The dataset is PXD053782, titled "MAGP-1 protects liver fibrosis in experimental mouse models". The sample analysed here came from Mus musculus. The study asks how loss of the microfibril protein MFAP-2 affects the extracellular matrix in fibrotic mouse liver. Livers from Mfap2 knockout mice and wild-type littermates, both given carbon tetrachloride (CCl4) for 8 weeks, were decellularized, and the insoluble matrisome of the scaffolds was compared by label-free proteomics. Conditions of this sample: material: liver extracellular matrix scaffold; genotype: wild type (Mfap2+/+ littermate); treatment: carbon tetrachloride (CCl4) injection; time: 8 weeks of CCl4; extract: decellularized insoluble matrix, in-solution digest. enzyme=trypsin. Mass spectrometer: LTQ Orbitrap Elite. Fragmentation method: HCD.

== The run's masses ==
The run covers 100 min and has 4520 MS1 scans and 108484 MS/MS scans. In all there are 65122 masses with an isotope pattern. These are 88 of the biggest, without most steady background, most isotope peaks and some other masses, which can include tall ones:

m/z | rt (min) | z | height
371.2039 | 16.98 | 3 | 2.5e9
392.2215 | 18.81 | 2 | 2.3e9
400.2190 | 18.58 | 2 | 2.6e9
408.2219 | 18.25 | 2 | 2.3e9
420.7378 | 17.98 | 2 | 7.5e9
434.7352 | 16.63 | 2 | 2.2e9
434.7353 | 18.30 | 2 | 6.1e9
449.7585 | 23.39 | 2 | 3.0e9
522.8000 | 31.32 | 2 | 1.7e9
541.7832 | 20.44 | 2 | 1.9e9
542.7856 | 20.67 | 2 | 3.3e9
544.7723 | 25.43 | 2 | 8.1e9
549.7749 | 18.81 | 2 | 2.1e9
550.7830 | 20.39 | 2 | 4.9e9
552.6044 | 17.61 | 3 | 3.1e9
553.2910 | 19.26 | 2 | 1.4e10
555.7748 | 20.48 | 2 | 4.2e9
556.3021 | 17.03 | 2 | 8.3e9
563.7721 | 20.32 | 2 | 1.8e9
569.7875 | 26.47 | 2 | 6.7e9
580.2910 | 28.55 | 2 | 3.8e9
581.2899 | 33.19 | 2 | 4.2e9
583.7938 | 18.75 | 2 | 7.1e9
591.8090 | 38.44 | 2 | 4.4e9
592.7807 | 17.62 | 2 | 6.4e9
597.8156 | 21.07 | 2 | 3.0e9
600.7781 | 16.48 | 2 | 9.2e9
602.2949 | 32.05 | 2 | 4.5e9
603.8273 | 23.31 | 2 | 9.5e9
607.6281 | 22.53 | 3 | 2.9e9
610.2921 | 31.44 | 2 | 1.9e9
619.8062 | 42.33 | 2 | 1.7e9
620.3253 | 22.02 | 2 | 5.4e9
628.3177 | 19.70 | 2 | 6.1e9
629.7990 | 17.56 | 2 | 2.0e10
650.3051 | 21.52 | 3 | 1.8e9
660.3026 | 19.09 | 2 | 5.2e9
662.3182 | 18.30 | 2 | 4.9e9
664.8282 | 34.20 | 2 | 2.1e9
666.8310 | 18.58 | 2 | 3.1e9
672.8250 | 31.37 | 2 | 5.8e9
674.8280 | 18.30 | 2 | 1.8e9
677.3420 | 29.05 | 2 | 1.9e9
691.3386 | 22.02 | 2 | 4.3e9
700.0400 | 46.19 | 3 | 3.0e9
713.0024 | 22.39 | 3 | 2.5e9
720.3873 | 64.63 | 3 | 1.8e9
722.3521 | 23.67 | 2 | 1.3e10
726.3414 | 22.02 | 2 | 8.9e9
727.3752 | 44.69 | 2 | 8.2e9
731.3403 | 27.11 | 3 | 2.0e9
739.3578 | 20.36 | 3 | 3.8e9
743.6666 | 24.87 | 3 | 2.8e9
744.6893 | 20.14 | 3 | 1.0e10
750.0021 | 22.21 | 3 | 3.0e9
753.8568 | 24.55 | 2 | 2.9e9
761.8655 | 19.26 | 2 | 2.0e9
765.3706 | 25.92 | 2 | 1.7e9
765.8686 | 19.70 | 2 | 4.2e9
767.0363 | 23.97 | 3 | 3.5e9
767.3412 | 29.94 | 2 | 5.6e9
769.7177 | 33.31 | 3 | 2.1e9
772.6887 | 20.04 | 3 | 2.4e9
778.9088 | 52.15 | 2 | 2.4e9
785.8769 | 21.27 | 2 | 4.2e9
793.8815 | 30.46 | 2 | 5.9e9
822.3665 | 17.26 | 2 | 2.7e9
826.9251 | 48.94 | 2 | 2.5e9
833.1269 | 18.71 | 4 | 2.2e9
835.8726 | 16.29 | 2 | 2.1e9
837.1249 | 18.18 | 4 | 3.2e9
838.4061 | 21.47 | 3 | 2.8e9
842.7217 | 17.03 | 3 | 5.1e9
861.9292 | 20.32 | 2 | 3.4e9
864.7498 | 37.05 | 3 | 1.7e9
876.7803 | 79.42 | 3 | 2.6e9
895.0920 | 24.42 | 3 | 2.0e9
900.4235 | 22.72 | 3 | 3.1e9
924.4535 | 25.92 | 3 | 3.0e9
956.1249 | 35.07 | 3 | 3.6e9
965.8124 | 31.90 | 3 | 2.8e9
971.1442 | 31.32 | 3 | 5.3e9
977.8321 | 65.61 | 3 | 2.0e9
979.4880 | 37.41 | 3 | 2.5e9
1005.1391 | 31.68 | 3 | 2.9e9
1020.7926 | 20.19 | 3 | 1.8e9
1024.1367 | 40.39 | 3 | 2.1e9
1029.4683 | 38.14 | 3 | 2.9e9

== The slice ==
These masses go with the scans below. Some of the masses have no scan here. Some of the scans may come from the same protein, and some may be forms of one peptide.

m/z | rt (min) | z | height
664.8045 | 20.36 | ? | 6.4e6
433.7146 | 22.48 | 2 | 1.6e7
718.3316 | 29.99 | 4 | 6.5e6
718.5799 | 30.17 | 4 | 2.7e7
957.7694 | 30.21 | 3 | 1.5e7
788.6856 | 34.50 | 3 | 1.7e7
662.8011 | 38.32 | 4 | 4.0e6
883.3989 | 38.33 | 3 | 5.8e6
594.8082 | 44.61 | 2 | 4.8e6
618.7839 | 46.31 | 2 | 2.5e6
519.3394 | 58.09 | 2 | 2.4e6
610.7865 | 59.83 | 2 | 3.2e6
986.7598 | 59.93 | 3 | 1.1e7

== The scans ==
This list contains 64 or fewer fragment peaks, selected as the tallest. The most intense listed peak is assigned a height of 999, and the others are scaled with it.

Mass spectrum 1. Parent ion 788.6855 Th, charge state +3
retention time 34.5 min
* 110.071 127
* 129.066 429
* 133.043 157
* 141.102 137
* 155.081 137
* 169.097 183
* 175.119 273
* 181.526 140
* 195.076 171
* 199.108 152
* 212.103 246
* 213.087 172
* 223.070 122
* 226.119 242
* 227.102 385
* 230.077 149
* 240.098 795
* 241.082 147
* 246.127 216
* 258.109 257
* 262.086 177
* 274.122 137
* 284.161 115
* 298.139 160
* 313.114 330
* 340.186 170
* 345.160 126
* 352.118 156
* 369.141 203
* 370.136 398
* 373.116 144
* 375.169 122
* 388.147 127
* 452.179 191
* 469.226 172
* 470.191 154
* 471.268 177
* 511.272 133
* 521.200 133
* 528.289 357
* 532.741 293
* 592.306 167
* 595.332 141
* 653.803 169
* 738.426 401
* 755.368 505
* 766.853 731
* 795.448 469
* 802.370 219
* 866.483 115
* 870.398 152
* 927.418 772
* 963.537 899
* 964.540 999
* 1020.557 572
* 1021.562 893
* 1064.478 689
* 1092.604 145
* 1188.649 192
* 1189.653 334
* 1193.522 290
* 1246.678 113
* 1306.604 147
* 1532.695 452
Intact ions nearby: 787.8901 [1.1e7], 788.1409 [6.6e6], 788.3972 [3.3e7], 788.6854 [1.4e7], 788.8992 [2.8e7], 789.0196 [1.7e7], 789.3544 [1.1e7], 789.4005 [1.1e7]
Top candidate: EQETC[Carbamidomethyl]LAPELEHGN[Deamidated]YSTTQR [almost certain]
Source protein: Coagulation factor XIII B chain (F13b, Q07968)
Identified fragments: y1 175.119; y5 592.306; y6 755.368; y7 870.398; y8 927.418; y9 1064.478; y9^2 532.741; y10 1193.522; y11 1306.604; y11^2 653.803; y13 1532.695; y13^2 766.853; y14^2 802.370; b2 258.109; b2-18 240.098; b2-17 241.082; b3-18 369.141; b4-18 470.191; int(APE) 298.139; int(PEL) 340.186; int(C[Carbamidomethyl]LA) 345.160; int(TC[Carbamidomethyl]L) 375.169; int(PELE) 469.226; imm. H 110.071; imm. C(cam) 133.043

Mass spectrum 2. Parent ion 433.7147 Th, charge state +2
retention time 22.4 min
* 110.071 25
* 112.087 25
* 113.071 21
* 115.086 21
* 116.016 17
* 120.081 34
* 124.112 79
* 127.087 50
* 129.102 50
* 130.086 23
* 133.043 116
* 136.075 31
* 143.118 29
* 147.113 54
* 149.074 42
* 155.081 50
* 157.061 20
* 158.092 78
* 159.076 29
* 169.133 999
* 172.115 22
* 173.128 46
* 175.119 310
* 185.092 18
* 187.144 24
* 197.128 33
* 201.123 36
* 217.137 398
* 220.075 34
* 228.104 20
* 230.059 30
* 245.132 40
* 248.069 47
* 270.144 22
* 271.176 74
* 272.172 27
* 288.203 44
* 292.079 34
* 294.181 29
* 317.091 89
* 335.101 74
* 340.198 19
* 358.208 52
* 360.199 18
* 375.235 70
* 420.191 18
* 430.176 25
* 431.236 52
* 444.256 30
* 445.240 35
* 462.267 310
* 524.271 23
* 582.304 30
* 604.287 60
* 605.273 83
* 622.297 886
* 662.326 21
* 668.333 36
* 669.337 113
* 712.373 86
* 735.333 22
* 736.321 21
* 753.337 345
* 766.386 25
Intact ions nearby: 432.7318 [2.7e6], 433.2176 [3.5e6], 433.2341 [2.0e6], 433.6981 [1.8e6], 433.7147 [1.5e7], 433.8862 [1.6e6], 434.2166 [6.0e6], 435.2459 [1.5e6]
Top candidate: LMC[Carbamidomethyl]SSLR [almost certain]
Source protein: Coagulation factor XIII B chain (F13b, Q07968)
Identified fragments: y1 175.119; y2 288.203; y3 375.235; y4 462.267; y5 622.297; y6 753.337; b2 245.132; y1-17 158.092; y2-17 271.176; y3-17 358.208; y4-18 444.256; y4-17 445.240; y5-18 604.287; y5-17 605.273; y6-18 735.333; a2 217.137; int(SL-28) 173.128; int(SL) 201.123; int(C[Carbamidomethyl]S-28) 220.075; int(C[Carbamidomethyl]S-18) 230.059; int(C[Carbamidomethyl]S) 248.069; int(MC[Carbamidomethyl]) 292.079; int(C[Carbamidomethyl]SS-18) 317.091; int(C[Carbamidomethyl]SS) 335.101; imm. R-17 112.087; imm. C(cam) 133.043

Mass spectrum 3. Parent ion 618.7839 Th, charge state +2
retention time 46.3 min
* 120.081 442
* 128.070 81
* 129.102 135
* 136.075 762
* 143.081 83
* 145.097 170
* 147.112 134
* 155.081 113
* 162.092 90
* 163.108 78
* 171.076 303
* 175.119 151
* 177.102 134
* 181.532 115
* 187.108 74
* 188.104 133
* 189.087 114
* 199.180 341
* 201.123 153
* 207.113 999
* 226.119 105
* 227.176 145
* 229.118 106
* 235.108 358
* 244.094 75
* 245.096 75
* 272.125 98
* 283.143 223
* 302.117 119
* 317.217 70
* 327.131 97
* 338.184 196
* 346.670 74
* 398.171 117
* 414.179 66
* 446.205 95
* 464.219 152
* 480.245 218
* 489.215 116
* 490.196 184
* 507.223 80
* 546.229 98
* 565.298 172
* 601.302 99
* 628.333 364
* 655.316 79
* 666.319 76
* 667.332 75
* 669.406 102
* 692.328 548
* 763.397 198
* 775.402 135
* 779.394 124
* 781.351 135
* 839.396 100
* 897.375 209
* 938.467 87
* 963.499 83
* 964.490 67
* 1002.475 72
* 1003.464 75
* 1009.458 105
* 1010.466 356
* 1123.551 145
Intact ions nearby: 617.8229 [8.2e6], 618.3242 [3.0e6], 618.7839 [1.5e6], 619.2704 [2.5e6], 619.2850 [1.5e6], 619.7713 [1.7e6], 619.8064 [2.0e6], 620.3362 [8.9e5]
Top candidate: SFYFPM[Oxidation]SVDK [highly likely]
Source protein: Coagulation factor XIII B chain (F13b, Q07968)
Identified fragments: y1 147.112; y6 692.328; y6^2 346.670; y7 839.396; b2 235.108; b3 398.171; y1-18 129.102; y6-64 628.333; y7-64 775.402; y8-64 938.467; a2 207.113; imm. F 120.081; imm. Y 136.075

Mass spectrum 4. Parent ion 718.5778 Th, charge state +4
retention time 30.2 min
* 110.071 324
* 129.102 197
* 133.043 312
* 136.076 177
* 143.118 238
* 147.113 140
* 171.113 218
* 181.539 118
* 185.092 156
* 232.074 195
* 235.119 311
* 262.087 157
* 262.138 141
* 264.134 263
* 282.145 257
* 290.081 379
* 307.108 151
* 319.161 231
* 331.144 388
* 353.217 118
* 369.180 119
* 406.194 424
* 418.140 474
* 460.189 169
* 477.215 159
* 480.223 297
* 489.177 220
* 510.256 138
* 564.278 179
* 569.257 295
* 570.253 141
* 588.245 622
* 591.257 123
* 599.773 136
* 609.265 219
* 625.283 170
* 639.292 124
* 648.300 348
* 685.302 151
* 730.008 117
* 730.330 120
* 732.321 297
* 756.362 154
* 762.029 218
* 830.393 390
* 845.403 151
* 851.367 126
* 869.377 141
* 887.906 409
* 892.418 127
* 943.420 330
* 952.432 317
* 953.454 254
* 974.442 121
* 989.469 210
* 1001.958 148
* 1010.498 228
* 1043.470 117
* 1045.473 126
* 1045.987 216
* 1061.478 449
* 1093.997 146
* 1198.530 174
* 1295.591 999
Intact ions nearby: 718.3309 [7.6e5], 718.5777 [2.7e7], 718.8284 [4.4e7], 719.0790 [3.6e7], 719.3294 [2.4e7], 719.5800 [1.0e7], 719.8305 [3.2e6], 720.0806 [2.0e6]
Top candidate: VAC[Carbamidomethyl]EQPPSVEN[Deamidated]GVAHPHSEIYYSGDK [almost certain]
Source protein: Coagulation factor XIII B chain (F13b, Q07968)
Identified fragments: y1 147.113; y2 262.138; y3 319.161; y4 406.194; y5 569.257; y6 732.321; y7 845.403; y8 974.442; y9 1061.478; y10 1198.530; y10^2 599.773; y11 1295.591; y11^2 648.300; y15^2 830.393; y16^2 887.906; y17^2 952.432; y18^2 1001.958; y19^2 1045.473; y20^2 1093.997; y21^3 762.029; b2 171.113; b3 331.144; b4 460.189; b5 588.245; b6 685.302; b8 869.377; y1-18 129.102; y9-18 1043.470; y10-17^2 591.257; y11-18^2 639.292; y17-18^2 943.420; b8-18 851.367; a2 143.118; int(PS) 185.092; int(AC[Carbamidomethyl]) 232.074; int(HP) 235.119; int(C[Carbamidomethyl]E-28) 262.087; int(PPS-18) 264.134; int(PPS) 282.145; int(C[Carbamidomethyl]E) 290.081; int(C[Carbamidomethyl]EQ) 418.140; int(AC[Carbamidomethyl]EQ) 489.177; int(PPSVE) 510.256; int(PHSEI) 564.278; int(PPSVEN[Deamidated]) 625.283; imm. H 110.071; imm. C(cam) 133.043; imm. Y 136.076

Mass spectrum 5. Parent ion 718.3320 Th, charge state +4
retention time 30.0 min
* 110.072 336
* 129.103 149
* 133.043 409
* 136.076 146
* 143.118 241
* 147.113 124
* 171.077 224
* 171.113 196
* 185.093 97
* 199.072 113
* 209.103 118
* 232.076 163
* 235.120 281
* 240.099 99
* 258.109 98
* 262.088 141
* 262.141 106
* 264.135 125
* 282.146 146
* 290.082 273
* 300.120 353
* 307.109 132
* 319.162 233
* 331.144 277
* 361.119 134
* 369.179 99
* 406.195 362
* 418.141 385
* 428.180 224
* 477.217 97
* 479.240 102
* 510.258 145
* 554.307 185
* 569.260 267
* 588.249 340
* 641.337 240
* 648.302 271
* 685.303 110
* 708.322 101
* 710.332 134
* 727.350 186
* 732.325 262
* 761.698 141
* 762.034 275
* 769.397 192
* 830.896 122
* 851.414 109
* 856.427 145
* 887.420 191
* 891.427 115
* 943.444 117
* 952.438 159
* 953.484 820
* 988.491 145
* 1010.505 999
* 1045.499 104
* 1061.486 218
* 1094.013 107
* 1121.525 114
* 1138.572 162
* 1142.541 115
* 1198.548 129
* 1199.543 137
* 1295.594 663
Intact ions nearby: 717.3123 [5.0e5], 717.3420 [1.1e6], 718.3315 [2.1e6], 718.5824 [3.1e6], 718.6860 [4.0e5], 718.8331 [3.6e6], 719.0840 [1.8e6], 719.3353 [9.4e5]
Relative to scan 4, this peptide measures about 0.98 Da lighter. The peaks in common include that scan's y3, y4, y5, y6, y9, y10, y11 and y11^2. Shifted by that mass, divided by the ion's charge: that scan's y16^2 to 887.420, y21^3 to 761.698.
Top candidate: VAC[Carbamidomethyl]EQPPSVENGVAHPHSEIYYSGDK [almost certain]
Source protein: Coagulation factor XIII B chain (F13b, Q07968)
Identified fragments: y1 147.113; y2 262.141; y3 319.162; y4 406.195; y5 569.260; y6 732.325; y9 1061.486; y10 1198.548; y11 1295.594; y11^2 648.302; y16^2 887.420; y21^3 761.698; b2 171.113; b3 331.144; b5 588.249; b6 685.303; y1-18 129.103; y12-17^2 708.322; b21-18^2 1142.541; a2 143.118; int(PPS-18) 264.135; int(PPS) 282.146; int(AC[Carbamidomethyl]E) 361.119; int(C[Carbamidomethyl]EQ) 418.141; int(PPSVE) 510.258; int(PHSEIY) 727.350; imm. H 110.072; imm. C(cam) 133.043; imm. Y 136.076; y21^3 13C 762.034; y10 13C 1199.543

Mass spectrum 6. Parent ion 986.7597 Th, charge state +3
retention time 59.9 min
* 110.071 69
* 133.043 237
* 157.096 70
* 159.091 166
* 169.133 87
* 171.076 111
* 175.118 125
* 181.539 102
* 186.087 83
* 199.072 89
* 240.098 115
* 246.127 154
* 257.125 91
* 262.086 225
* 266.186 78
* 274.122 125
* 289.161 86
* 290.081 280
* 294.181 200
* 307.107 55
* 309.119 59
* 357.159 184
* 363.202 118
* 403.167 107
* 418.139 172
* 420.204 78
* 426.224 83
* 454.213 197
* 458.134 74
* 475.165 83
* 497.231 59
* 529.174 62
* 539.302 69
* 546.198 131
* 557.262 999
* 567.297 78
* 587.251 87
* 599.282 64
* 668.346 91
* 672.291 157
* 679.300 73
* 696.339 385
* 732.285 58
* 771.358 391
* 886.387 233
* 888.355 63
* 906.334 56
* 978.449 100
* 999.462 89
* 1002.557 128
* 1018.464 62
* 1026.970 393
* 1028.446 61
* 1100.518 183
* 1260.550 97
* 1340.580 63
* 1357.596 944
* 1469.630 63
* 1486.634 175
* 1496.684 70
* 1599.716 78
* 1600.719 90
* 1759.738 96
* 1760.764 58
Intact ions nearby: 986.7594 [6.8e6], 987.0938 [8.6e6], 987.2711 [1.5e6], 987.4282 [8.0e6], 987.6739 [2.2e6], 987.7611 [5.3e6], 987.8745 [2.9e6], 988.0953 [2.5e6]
Top candidate: C[Carbamidomethyl]EQGAWSSPPVC[Carbamidomethyl]LEPC[Carbamidomethyl]TIDVDHMNR [almost certain]
Source protein: Coagulation factor XIII B chain (F13b, Q07968)
Identified fragments: y1 175.118; y2 289.161; y3 420.204; y4 557.262; y5 672.291; y6 771.358; y7 886.387; y8 999.462; y9 1100.518; y10 1260.550; y11 1357.596; y11^2 679.300; y12 1486.634; y13 1599.716; y14 1759.738; y16^2 978.449; y17^2 1026.970; b2 290.081; b3 418.139; b4 475.165; b5 546.198; b6 732.285; b8 906.334; y11-17 1340.580; y12-17 1469.630; y17-17^2 1018.464; b4-17 458.134; b5-17 529.174; a1 133.043; a2 262.086; int(QG) 186.087; int(C[Carbamidomethyl]L-28) 246.127; int(QGA) 257.125; int(C[Carbamidomethyl]L) 274.122; int(PPV) 294.181; int(PVC[Carbamidomethyl]) 357.159; int(C[Carbamidomethyl]LE) 403.167; int(PPVC[Carbamidomethyl]) 454.213; int(PPVC[Carbamidomethyl]L) 567.297; int(PC[Carbamidomethyl]TID) 587.251; int(PVC[Carbamidomethyl]LE) 599.282; int(PPVC[Carbamidomethyl]LE) 696.339; imm. H 110.071; imm. W 159.091; y13 13C 1600.719

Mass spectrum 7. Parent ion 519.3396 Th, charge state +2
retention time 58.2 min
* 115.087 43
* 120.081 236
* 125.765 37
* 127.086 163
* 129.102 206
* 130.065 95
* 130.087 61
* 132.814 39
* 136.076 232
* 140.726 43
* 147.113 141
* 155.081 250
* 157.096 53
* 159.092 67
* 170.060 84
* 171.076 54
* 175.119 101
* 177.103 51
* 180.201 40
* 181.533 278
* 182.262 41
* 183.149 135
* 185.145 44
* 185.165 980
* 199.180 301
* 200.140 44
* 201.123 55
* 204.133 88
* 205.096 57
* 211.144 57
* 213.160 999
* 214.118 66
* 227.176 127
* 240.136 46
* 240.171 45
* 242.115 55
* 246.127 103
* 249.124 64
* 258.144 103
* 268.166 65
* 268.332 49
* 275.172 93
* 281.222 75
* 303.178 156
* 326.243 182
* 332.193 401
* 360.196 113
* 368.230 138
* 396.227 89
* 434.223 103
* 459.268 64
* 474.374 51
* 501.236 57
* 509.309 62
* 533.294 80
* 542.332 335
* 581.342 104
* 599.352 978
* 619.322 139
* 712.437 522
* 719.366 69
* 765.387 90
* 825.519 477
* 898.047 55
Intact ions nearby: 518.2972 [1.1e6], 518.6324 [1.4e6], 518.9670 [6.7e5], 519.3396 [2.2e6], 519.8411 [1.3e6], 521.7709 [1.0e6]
Top candidate: VLLLGPIGAGK [almost certain]
Source protein: Interferon-induced protein 44 (Ifi44, Q8BV66)
Identified fragments: y1 147.113; y2 204.133; y3 275.172; y4 332.193; y6 542.332; y7 599.352; y8 712.437; y9 825.519; b2 213.160; b3 326.243; y1-18 129.102; y1-17 130.087; y3-17 258.144; a2 185.165; int(GP-28) 127.086; int(GP) 155.081; int(PI-28) 183.149; int(LL-28) 199.180; int(PI) 211.144; int(LL) 227.176; int(LGP) 268.166; int(PIGAG) 396.227

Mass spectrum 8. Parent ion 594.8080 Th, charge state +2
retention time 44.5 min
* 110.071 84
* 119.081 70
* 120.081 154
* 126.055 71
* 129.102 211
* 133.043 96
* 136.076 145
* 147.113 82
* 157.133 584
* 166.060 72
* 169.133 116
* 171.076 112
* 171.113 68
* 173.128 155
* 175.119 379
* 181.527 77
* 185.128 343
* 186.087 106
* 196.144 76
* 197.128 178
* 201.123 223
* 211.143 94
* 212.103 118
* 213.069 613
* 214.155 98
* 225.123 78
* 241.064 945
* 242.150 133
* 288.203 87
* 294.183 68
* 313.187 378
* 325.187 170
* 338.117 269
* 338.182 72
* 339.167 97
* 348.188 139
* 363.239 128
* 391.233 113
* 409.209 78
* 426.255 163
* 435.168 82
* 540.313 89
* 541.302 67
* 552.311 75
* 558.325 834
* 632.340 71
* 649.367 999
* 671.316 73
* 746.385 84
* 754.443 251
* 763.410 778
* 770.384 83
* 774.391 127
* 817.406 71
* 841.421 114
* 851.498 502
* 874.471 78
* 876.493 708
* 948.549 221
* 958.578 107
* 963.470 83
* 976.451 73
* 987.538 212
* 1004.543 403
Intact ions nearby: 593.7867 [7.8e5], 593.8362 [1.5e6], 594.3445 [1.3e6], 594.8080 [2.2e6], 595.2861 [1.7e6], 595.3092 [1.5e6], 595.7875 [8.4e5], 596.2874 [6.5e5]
Top candidate: C[Pyro-carbamidomethyl]PPPPVPLNSK [more likely than not]
Source protein: Coagulation factor XIII B chain (F13b, Q07968), if the peptide is right
Identified fragments: y1 147.113; y3 348.188; y5 558.325; y7 754.443; y8 851.498; y8^2 426.255; y9 948.549; b2 241.064; b3 338.117; b4 435.168; b8 841.421; y1-18 129.102; y5-18 540.313; y5-17 541.302; a2 213.069; int(PPV) 294.183; int(PLN) 325.187; int(PPPV) 391.233

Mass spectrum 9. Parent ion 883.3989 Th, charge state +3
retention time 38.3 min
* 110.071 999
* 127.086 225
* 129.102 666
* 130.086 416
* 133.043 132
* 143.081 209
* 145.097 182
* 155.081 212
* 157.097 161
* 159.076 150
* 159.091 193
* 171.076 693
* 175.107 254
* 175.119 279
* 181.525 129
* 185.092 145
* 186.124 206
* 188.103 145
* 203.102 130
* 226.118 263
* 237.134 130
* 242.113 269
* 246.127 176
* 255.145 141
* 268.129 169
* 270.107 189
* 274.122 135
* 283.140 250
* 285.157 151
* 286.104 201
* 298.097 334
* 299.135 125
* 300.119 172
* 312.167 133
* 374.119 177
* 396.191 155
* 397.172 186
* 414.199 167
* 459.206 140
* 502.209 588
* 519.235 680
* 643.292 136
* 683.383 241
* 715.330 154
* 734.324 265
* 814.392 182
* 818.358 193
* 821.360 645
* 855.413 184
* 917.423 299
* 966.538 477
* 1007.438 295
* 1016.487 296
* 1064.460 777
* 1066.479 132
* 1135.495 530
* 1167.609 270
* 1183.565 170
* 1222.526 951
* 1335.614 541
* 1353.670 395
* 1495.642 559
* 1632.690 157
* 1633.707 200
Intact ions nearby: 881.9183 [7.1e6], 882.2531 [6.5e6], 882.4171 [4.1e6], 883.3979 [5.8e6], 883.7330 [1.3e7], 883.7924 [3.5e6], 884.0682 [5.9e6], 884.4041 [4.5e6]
Top candidate: TTGGKDEEVVHC[Carbamidomethyl]LSAGWSSQPSC[Carbamidomethyl]R [almost certain]
Source protein: Coagulation factor XIII B chain (F13b, Q07968)
Identified fragments: y1 175.119; y4 519.235; y6 734.324; y7 821.360; y8 1007.438; y9 1064.460; y10 1135.495; y11 1222.526; y12 1335.614; y13 1495.642; y14 1632.690; b2 203.102; b8 818.358; b9 917.423; b10 1016.487; y4-17 502.209; b2-18 185.092; b3-18 242.113; b4-18 299.135; a2 175.107; int(TG) 159.076; int(GK) 186.124; int(QP) 226.118; int(VH) 237.134; int(C[Carbamidomethyl]L-28) 246.127; int(C[Carbamidomethyl]L) 274.122; int(HC[Carbamidomethyl]) 298.097; int(DEE) 374.119; imm. H 110.071; imm. C(cam) 133.043; imm. W 159.091; y14 13C 1633.707

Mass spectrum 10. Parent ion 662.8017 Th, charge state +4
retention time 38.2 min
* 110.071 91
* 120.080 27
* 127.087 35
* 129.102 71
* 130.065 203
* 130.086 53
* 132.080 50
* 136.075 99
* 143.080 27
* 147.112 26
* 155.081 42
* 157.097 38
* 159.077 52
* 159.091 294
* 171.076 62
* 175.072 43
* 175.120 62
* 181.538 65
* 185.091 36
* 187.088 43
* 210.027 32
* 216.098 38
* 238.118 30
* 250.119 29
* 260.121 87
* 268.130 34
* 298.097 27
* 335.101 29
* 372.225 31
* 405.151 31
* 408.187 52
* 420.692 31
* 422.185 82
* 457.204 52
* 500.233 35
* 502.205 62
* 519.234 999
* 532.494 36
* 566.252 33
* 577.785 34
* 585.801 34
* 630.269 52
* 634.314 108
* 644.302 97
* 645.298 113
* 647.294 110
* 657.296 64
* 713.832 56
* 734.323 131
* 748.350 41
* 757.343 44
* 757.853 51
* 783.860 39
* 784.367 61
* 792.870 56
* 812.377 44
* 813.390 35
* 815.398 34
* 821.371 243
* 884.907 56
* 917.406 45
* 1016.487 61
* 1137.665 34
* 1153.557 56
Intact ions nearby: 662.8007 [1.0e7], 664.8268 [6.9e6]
The same neutral mass as scan 9, in a different charge state and at about the same time. The peaks in common include scan 9's b9, b10, y1, y4, y6 and y7.
Top candidate: TTGGKDEEVVHC[Carbamidomethyl]LSAGWSSQPSC[Carbamidomethyl]R [almost certain]
Source protein: Coagulation factor XIII B chain (F13b, Q07968)
Identified fragments: y1 175.120; y3 422.185; y4 519.234; y5 647.294; y6 734.323; y7 821.371; b3 260.121; b9 917.406; b10 1016.487; b11 1153.557; b12^2 657.296; b13^2 713.832; b14^2 757.343; b15^2 792.870; y3-17 405.151; y4-17 502.205; y5-17 630.269; b2-18 185.091; b10-17^2 500.233; b14-18^2 748.350; b15-18^2 783.860; b15-17^2 784.367; b16-18^2 812.377; int(TG) 159.077; int(SS) 175.072; int(SQ) 216.098; int(HC[Carbamidomethyl]) 298.097; imm. H 110.071; imm. W 159.091

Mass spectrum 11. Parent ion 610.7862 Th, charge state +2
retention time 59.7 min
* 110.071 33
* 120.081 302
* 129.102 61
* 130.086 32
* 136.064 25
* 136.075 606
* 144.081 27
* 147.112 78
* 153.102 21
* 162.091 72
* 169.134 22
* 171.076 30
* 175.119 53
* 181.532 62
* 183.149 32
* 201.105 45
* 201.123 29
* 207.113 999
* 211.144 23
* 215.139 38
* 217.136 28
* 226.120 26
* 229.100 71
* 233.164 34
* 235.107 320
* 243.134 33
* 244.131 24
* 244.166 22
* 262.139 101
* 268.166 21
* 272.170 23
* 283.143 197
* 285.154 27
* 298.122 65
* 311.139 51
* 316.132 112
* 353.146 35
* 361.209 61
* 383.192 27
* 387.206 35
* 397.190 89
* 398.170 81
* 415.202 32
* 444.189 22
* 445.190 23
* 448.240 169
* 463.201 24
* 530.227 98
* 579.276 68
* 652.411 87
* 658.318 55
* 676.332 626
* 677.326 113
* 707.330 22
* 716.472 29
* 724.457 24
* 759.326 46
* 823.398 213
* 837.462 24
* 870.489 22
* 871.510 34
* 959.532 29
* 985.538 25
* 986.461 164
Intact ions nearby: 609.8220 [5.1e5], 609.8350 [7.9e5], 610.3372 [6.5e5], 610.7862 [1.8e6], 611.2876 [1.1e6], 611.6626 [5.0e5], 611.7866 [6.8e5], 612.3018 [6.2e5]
Compared with scan 3, the neutral mass is about 16.00 Da lighter. Shared peaks include that scan's b2, b3 and y1. Shifted by that mass: scan 3's y6 to 676.332, y7 to 823.398.
Top candidate: SFYFPMSVDK [almost certain]
Source protein: Coagulation factor XIII B chain (F13b, Q07968)
Identified fragments: y1 147.112; y2 262.139; y3 361.209; y4 448.240; y5 579.276; y6 676.332; y7 823.398; y8 986.461; b2 235.107; b3 398.170; y1-18 129.102; y1-17 130.086; y2-18 244.131; y6-18 658.318; a2 207.113; int(PM-28) 201.105; int(PM) 229.100; int(FY-28) 283.143; int(PMS-18) 298.122; int(FY) 311.139; int(PMS) 316.132; int(PMSV) 415.202; int(FPMS) 463.201; int(PMSVD) 530.227; imm. F 120.081; imm. Y 136.075

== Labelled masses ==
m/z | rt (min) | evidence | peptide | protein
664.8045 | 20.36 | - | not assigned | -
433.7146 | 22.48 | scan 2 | LMC[Carbamidomethyl]SSLR | F13b
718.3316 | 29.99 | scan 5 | VAC[Carbamidomethyl]EQPPSVENGVAHPHSEIYYSGDK | F13b
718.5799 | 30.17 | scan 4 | VAC[Carbamidomethyl]EQPPSVEN[Deamidated]GVAHPHSEIYYSGDK | F13b
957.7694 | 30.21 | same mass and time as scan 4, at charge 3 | VAC[Carbamidomethyl]EQPPSVEN[Deamidated]GVAHPHSEIYYSGDK | F13b
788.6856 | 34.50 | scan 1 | EQETC[Carbamidomethyl]LAPELEHGN[Deamidated]YSTTQR | F13b
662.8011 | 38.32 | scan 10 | TTGGKDEEVVHC[Carbamidomethyl]LSAGWSSQPSC[Carbamidomethyl]R | F13b
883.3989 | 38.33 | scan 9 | TTGGKDEEVVHC[Carbamidomethyl]LSAGWSSQPSC[Carbamidomethyl]R | F13b
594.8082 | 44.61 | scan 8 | C[Pyro-carbamidomethyl]PPPPVPLNSK (uncertain) | F13b, if the peptide is right
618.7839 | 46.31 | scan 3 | SFYFPM[Oxidation]SVDK | F13b
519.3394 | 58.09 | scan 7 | VLLLGPIGAGK | Ifi44
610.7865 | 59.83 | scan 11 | SFYFPMSVDK | F13b
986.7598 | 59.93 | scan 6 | C[Carbamidomethyl]EQGAWSSPPVC[Carbamidomethyl]LEPC[Carbamidomethyl]TIDVDHMNR | F13b

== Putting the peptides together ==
- Scans 1, 2, 3, 4, 5, 6, 9, 10 and 11: 6 peptides of Coagulation factor XIII B chain (F13b, Q07968). These scans cover residues 45-54, 125-148, 150-169, 212-218, 335-360 and 440-464 of its 669 residues. Scan 8 may belong here too.